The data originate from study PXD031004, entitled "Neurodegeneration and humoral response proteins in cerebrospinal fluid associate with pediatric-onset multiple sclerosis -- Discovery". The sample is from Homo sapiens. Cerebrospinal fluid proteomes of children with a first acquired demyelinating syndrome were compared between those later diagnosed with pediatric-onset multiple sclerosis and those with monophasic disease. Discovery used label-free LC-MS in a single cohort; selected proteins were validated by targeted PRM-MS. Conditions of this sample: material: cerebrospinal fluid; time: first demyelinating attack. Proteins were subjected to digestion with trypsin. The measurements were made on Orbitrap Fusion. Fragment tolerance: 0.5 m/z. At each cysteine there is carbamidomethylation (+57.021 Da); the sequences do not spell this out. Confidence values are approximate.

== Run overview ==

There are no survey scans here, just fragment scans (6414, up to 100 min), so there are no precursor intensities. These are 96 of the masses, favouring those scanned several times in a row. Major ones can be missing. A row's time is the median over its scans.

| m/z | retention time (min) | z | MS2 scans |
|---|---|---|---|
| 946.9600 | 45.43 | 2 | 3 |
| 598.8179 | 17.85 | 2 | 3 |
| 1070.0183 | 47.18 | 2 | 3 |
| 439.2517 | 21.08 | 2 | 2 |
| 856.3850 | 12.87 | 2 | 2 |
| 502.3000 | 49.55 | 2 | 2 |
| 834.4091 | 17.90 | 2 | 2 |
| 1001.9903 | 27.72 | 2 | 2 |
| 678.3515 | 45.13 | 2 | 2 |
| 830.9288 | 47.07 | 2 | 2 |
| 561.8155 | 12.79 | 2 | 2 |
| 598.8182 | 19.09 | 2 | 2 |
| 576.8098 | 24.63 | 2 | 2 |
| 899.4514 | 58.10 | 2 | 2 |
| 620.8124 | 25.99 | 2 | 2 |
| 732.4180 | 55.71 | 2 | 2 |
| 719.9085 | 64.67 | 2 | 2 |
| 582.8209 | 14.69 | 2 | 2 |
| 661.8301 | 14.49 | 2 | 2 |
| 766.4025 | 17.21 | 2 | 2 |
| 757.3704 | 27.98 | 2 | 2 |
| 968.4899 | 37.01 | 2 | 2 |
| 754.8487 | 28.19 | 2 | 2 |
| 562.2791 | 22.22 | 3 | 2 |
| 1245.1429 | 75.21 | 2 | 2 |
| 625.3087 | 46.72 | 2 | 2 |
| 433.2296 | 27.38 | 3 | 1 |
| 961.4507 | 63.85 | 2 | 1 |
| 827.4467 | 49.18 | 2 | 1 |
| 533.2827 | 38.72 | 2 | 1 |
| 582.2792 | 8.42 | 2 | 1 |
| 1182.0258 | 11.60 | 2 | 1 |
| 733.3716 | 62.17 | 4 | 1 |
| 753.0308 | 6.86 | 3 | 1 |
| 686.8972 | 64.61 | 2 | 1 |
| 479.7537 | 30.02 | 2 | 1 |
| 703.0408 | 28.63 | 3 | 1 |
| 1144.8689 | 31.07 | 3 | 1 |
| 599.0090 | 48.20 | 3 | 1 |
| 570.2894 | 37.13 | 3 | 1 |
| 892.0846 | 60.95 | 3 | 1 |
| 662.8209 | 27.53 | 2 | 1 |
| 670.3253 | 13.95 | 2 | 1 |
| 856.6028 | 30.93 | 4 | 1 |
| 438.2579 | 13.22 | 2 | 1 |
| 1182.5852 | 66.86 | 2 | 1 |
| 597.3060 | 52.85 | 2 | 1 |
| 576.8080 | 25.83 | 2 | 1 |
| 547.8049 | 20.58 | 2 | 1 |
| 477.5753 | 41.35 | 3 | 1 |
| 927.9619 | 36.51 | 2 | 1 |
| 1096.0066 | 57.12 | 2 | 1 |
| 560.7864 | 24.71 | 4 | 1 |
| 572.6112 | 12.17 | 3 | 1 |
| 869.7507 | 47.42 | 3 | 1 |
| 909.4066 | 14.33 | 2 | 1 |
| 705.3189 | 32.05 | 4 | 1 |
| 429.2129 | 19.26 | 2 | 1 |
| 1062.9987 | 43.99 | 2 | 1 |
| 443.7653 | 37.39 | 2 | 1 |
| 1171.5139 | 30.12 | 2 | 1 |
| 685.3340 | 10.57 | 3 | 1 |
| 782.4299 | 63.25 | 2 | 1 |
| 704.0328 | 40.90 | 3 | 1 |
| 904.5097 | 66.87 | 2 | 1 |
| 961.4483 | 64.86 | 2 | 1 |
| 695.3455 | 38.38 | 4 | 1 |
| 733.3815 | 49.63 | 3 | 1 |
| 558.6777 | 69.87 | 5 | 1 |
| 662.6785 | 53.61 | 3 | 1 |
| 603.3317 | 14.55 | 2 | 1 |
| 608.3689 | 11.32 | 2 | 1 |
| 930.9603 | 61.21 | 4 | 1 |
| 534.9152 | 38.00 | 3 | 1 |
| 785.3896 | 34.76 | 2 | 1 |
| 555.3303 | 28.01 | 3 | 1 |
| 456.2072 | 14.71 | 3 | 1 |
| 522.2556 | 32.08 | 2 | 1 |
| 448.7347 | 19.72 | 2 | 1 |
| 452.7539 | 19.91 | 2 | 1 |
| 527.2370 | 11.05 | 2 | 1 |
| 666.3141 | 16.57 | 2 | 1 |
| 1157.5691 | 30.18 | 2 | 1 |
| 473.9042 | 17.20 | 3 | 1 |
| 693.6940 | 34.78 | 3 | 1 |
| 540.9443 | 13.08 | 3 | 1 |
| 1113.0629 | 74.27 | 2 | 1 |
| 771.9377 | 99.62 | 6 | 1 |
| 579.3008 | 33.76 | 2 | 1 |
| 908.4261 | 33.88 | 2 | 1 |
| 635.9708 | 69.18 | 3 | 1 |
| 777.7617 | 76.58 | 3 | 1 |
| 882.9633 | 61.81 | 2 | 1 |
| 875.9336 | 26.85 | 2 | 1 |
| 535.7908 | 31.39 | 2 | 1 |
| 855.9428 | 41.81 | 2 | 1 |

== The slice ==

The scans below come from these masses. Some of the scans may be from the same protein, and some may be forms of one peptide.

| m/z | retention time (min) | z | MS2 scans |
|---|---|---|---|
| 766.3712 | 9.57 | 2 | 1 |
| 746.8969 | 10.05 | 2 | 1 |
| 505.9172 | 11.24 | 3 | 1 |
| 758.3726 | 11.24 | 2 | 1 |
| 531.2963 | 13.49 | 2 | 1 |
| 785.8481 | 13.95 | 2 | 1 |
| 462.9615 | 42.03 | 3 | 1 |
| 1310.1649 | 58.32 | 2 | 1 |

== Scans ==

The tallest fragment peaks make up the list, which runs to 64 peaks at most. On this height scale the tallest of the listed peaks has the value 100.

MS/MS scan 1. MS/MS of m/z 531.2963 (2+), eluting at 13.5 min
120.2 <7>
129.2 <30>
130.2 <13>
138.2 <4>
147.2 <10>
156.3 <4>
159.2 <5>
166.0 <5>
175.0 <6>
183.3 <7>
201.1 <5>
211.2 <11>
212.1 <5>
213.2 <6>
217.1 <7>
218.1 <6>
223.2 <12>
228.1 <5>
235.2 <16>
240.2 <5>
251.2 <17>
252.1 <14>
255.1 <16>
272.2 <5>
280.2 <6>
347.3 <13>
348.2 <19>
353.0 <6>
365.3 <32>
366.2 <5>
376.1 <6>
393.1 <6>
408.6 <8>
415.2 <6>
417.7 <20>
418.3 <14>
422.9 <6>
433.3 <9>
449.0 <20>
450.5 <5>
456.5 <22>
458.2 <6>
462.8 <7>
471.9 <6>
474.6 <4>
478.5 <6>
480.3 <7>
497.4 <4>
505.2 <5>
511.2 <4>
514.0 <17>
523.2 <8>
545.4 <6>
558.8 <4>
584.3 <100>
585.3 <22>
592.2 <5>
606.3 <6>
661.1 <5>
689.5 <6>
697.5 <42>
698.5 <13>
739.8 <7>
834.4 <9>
Peaks accounted for: 175.0 y1 +R; 272.2 y2 +P; 456.5 y4 +PS; 584.3 y6 +GA; 697.5 y7 +L; 834.4 y8 +H; 417.7 y8++; 228.1 b2 +IN; 365.3 b3 +H; 478.5 b4 +L; 606.3 b6 +GA; 211.2 b2-NH3; 347.3 b3-H2O; 348.2 b3-NH3; 450.5 a4; 255.1 y2-NH3 or y5-H2O++; 366.2 b3 iso1; 585.3 y6 iso1; 698.5 y7 iso1
What it could be:
1. INHLGAPSPR [99%]
From: Protocadherin alpha-C2 (PCDHAC2, Q9Y5I4)

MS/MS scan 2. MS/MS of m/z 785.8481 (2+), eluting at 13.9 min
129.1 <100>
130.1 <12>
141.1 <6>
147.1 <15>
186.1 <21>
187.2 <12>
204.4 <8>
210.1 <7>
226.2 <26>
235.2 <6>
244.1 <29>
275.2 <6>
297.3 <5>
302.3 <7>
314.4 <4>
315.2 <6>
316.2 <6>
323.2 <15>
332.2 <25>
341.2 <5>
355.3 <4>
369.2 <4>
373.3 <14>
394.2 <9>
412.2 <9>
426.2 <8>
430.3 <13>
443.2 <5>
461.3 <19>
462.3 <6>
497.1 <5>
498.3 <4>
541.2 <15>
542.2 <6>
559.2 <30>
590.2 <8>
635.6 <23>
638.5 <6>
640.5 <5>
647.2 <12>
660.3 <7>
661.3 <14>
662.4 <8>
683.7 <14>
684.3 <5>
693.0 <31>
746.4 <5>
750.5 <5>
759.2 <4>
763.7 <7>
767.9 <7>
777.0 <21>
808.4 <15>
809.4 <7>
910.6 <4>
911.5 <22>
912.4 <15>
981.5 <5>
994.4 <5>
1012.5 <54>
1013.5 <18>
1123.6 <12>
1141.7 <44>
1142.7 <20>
Peaks accounted for: 147.1 y1 +K; 275.2 y2 +Q; 461.3 y3 +W; 661.3 y5 +VT; 808.4 y6 +F; 994.4 y8 +EG; 635.6 y10++ +DC; 302.3 b3 +VDS; 129.1 y1-H2O; 443.2 y3-H2O; 559.2 b5-H2O; 777.0 precursor-H2O++; 462.3 y3 iso1; 662.4 y5 iso1; 809.4 y6 iso1
What it could be:
1. VDSDCEGFVTWQK [98%]
From: EF-hand calcium-binding domain-containing protein 8 (EFCAB8, A8MWE9)

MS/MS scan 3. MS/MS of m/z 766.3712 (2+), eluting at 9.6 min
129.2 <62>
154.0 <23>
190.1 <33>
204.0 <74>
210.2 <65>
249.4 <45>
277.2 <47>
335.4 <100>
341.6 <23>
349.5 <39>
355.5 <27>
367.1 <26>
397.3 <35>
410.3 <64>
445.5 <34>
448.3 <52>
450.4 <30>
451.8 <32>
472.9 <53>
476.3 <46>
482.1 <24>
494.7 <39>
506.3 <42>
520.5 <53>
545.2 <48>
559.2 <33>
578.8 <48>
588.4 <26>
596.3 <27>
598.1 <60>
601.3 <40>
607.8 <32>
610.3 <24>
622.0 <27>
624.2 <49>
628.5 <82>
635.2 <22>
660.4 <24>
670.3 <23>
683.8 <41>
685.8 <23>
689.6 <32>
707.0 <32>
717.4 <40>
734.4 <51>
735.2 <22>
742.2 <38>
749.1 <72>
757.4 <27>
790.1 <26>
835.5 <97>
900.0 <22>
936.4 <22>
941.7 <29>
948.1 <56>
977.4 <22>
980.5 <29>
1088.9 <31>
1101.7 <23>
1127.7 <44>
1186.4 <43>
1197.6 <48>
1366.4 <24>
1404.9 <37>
Peaks accounted for: 335.4 y3 +STK; 450.4 y4 +D; 835.5 y8; 1127.7 y10 +EY; 628.5 y11++ +K; 277.2 b2 +M(+15.99)E; 1197.6 b10; 129.2 y1-H2O; 980.5 y9-H2O; 936.4 b8-H2O; 757.4 precursor-H2O++
What it could be:
1. M(+15.99)EKEYGSLKDSTK [99%]
From: Secretogranin-3 (SCG3, Q8WXD2)

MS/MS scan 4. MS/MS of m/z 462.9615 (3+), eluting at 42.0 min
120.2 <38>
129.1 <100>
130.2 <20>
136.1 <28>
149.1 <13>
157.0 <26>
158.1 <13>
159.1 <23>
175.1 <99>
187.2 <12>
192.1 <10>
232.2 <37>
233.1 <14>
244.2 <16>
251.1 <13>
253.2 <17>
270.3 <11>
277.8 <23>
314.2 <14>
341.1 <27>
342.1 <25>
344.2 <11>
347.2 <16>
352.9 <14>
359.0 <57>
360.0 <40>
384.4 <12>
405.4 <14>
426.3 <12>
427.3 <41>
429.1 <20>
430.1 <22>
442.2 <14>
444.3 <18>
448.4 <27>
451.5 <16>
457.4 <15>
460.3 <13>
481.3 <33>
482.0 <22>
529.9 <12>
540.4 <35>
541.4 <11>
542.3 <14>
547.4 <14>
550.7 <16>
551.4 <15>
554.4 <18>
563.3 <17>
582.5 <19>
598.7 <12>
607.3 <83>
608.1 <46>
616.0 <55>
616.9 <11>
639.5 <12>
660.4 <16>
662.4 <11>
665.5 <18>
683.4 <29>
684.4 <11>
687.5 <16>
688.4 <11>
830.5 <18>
Peaks accounted for: 175.1 y1 +R; 444.3 y3 +LR; 481.3 y8++; 616.0 y10++ +LR; 157.0 b2 +GV; 270.3 b3 +L; 426.3 b4 +R; 582.5 b6 +GV; 683.4 b7 +T; 830.5 b8 +F; 607.3 b11++ +LLR; 314.2 y2-NH3; 687.5 y5-NH3; 129.1 a2; 665.5 y11++ or b7-H2O; 120.2 imm(F); 684.4 b7 iso1
What it could be:
1. GVLRGVTFLLRR [99%]
From: Alpha-1B-glycoprotein (A1BG, P04217)

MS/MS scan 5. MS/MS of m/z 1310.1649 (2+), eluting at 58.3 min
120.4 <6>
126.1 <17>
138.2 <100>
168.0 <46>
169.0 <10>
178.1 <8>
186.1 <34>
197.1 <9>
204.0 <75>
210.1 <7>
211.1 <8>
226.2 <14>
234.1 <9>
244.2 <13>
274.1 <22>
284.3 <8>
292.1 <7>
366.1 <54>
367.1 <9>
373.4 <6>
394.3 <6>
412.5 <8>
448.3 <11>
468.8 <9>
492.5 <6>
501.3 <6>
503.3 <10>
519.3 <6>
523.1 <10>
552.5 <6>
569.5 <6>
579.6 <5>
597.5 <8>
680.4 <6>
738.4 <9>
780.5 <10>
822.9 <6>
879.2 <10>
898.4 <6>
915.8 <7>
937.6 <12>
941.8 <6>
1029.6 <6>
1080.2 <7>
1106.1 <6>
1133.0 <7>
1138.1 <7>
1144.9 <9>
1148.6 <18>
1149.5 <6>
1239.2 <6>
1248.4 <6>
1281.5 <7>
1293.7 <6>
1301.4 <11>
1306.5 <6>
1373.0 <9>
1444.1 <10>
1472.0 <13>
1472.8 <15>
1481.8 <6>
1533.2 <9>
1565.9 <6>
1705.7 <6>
Peaks accounted for: 234.1 y2 +SK; 448.3 y4 +TL; 680.4 y6 +TM; 1148.6 y10; 1481.8 y13 +YAV; 503.3 b4; 1472.0 b12; 1301.4 precursor-H2O++; 1149.5 y10 iso1; 1472.8 b12 iso1
What it could be:
1. RKAFCSFQIYAVPWQGTMTLSK [90%]
From: Cystatin-C (CST3, P01034)

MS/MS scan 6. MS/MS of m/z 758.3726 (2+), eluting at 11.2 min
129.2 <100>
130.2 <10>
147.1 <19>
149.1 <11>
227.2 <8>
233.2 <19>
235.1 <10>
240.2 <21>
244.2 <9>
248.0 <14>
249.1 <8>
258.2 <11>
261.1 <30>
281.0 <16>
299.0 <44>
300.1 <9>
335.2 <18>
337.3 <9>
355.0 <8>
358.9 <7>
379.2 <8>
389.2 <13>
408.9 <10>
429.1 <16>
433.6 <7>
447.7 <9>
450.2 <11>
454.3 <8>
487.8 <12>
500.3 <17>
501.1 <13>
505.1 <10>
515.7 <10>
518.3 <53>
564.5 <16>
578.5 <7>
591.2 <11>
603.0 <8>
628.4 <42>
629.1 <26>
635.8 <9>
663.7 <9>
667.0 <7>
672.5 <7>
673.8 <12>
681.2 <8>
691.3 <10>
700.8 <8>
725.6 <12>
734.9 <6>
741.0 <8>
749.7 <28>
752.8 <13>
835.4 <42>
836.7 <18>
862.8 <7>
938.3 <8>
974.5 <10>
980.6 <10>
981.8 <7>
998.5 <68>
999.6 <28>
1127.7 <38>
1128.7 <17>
Relative to scan 3, this peptide measures about 16.00 Da lighter. Shared peaks include that scan's y3, y4, y8, y10 and y11++. Moved by the same mass: that scan's b2 to 261.1.
Peaks accounted for: 147.1 y1 +K; 248.0 y2 +T; 335.2 y3 +S; 450.2 y4 +D; 578.5 y5 +K; 691.3 y6 +L; 835.4 y8 +GS; 998.5 y9 +Y; 1127.7 y10 +E; 564.5 y10++; 628.4 y11++ +K; 261.1 b2 +ME; 389.2 b3 +K; 518.3 b4 +E; 681.2 b5 +Y; 938.3 b8 +GSL; 129.2 y1-H2O; 500.3 b4-H2O; 233.2 a2; 999.6 y9 iso1; 1128.7 y10 iso1
What it could be:
1. MEKEYGSLKDSTK [99%]
From: Secretogranin-3 (SCG3, Q8WXD2)

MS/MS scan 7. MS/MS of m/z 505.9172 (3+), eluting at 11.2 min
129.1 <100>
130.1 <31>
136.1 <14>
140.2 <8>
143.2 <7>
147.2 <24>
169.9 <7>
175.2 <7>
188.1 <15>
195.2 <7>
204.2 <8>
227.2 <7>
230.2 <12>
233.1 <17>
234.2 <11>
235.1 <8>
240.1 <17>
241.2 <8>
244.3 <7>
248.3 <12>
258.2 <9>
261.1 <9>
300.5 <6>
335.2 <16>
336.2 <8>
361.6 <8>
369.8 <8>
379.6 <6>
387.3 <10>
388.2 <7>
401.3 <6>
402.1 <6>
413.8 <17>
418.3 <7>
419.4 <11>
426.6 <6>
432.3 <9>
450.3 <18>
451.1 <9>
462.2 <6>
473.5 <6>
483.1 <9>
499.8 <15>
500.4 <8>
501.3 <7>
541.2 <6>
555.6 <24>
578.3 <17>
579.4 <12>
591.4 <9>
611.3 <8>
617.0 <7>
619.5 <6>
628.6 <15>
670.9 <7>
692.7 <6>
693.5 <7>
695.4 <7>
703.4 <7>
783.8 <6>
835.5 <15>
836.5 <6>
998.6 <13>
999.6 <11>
The same neutral mass as scan 6, at another charge and at about the same time. Recurring here: scan 6's y1, y2, y3, y4, y5, y8, y9 and y11++.
Peaks accounted for: 147.2 y1 +K; 248.3 y2 +T; 335.2 y3 +S; 450.3 y4 +D; 578.3 y5 +K; 835.5 y8 +GSL; 418.3 y8++; 998.6 y9 +Y; 499.8 y9++; 628.6 y11++ +KE; 419.4 y11+++; 261.1 b2 +ME; 195.2 b3++ +K; 369.8 b6++ +EYG; 591.4 b10++; 129.1 y1-H2O; 230.2 y2-H2O; 432.3 y4-H2O; 233.1 a2; 136.1 imm(Y); 836.5 y8 iso1; 999.6 y9 iso1
What it could be:
1. MEKEYGSLKDSTK [99%]
From: Secretogranin-3 (SCG3, Q8WXD2)

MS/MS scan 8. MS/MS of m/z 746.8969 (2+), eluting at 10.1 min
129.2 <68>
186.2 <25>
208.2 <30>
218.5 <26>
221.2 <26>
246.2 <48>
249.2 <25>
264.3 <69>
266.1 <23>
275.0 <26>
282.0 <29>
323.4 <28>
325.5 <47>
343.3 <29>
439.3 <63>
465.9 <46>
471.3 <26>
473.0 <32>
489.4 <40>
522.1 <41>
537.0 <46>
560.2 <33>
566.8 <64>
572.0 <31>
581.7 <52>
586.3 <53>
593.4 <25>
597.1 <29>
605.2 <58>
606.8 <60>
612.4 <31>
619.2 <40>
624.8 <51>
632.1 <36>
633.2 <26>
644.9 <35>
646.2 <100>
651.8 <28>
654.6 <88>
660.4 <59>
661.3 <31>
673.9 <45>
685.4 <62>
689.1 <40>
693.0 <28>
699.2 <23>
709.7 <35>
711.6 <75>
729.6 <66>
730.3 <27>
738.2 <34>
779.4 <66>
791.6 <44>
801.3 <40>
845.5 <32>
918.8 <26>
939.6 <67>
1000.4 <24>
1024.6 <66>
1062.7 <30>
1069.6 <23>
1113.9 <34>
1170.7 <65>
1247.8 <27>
Peaks accounted for: 246.2 y2 +VK; 489.4 y4 +KD; 939.6 y8; 1113.9 y10 +SS; 1170.7 y11 +G; 654.6 y12++ +H; 186.2 b2 +GQ; 323.4 b3 +H; 1247.8 b12; 129.2 y1-H2O; 343.3 y3-H2O; 471.3 y4-H2O; 738.2 precursor-H2O++
What it could be:
1. GQHGSSSLHIKDVK [99%]
From: Neural cell adhesion molecule 2 (NCAM2, O15394)

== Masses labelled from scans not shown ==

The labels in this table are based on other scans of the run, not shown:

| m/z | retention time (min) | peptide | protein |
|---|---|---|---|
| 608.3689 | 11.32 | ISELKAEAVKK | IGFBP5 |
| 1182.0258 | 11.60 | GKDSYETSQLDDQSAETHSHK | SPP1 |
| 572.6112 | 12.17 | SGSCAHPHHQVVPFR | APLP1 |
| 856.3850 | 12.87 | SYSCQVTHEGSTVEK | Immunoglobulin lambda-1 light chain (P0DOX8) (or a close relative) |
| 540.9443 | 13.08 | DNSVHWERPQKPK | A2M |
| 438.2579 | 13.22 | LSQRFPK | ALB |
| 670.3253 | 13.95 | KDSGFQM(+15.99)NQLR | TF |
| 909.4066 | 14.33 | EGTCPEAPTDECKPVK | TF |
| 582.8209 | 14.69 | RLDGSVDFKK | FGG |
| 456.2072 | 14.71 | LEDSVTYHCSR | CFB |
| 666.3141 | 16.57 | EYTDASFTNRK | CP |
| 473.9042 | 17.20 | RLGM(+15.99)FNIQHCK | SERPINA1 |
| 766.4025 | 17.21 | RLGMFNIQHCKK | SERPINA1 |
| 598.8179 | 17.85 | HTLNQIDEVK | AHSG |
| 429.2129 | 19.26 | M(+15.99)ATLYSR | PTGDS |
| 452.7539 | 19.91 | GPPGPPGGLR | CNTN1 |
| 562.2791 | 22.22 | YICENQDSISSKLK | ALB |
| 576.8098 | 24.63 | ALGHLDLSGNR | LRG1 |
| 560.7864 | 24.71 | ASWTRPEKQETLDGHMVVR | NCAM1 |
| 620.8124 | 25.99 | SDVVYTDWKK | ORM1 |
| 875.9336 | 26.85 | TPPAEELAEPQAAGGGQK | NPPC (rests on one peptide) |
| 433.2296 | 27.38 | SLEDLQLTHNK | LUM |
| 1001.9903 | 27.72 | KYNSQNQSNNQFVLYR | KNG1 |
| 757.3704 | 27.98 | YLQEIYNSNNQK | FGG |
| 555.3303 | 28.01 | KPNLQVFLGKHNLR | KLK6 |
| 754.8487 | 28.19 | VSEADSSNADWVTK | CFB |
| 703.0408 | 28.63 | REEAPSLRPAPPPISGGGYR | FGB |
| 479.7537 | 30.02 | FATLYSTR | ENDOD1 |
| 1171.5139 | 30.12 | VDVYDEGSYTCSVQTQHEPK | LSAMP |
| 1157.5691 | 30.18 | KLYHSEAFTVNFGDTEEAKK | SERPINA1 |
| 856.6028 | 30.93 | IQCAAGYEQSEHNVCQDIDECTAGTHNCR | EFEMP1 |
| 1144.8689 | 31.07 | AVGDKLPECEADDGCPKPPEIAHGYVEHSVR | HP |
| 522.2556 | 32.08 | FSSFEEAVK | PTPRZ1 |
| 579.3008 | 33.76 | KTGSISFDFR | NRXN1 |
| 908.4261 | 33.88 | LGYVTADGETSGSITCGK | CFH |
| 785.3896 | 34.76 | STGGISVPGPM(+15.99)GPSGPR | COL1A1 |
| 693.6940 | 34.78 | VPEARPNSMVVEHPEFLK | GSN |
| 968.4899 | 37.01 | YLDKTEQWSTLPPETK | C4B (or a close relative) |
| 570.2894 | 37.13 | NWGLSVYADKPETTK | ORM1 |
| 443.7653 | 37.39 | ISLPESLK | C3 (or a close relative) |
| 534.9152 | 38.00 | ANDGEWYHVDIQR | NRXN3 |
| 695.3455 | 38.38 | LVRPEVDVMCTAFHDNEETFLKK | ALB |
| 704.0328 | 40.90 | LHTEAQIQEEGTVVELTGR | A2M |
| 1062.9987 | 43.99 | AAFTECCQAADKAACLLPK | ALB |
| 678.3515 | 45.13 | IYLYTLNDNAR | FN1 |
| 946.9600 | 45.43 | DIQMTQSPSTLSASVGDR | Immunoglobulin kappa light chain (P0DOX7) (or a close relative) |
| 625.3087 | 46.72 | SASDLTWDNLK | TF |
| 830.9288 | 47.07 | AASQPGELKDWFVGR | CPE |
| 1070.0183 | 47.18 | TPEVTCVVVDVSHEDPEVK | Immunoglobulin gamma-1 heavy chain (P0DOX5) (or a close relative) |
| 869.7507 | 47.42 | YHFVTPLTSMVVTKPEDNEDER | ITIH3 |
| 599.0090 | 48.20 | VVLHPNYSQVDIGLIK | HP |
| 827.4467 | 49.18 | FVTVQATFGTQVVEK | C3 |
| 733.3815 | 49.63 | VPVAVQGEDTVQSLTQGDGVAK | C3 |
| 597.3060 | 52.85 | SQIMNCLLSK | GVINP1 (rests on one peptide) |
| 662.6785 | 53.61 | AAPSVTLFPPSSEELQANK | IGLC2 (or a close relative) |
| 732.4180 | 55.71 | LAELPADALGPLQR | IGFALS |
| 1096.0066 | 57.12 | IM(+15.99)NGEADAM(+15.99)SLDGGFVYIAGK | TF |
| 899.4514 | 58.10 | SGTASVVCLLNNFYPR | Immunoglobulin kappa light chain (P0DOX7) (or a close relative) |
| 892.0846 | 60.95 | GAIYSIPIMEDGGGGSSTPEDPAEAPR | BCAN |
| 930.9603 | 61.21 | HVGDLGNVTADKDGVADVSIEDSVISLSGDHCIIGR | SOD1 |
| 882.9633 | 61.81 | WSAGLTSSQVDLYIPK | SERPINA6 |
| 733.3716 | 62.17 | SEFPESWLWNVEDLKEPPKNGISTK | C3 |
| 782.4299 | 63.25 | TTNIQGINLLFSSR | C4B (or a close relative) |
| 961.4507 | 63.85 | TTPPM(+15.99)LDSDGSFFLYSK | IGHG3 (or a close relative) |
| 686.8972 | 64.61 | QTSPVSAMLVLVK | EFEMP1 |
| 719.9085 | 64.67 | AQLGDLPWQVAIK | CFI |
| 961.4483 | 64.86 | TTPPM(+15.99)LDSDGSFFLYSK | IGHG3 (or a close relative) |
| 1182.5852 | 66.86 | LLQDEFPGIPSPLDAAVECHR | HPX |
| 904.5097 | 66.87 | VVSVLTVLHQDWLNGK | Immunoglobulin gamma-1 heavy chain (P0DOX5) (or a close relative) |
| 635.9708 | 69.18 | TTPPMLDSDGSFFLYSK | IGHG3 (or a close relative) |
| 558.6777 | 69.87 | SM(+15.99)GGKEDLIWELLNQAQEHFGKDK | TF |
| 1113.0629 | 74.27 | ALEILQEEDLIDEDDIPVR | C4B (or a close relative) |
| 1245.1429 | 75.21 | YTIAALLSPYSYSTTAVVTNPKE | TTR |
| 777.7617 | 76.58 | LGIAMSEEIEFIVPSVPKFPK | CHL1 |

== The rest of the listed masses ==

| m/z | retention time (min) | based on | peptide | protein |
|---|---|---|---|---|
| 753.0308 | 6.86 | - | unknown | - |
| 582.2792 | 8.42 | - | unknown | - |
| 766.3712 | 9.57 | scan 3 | M(+15.99)EKEYGSLKDSTK | SCG3 |
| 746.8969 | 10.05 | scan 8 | GQHGSSSLHIKDVK | NCAM2 |
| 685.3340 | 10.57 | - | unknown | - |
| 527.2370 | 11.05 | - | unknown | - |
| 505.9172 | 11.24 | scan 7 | MEKEYGSLKDSTK | SCG3 |
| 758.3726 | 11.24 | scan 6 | MEKEYGSLKDSTK | SCG3 |
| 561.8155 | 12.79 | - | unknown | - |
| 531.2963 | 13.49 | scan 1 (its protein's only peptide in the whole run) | INHLGAPSPR | PCDHAC2 (rests on one peptide) |
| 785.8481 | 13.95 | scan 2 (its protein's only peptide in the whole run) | VDSDCEGFVTWQK | EFCAB8 (rests on one peptide) |
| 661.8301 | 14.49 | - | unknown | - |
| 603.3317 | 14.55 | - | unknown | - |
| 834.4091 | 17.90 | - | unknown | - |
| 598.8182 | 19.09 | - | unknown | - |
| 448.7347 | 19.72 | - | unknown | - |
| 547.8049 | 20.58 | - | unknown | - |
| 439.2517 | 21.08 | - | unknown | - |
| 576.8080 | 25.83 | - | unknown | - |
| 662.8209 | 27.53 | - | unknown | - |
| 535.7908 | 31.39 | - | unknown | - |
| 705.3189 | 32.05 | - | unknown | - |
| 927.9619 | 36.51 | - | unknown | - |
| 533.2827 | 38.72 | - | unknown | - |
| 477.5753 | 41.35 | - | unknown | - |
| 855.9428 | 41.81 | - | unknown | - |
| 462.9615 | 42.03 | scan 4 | GVLRGVTFLLRR | A1BG |
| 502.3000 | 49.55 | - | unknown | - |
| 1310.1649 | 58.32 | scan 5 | RKAFCSFQIYAVPWQGTMTLSK | CST3 |
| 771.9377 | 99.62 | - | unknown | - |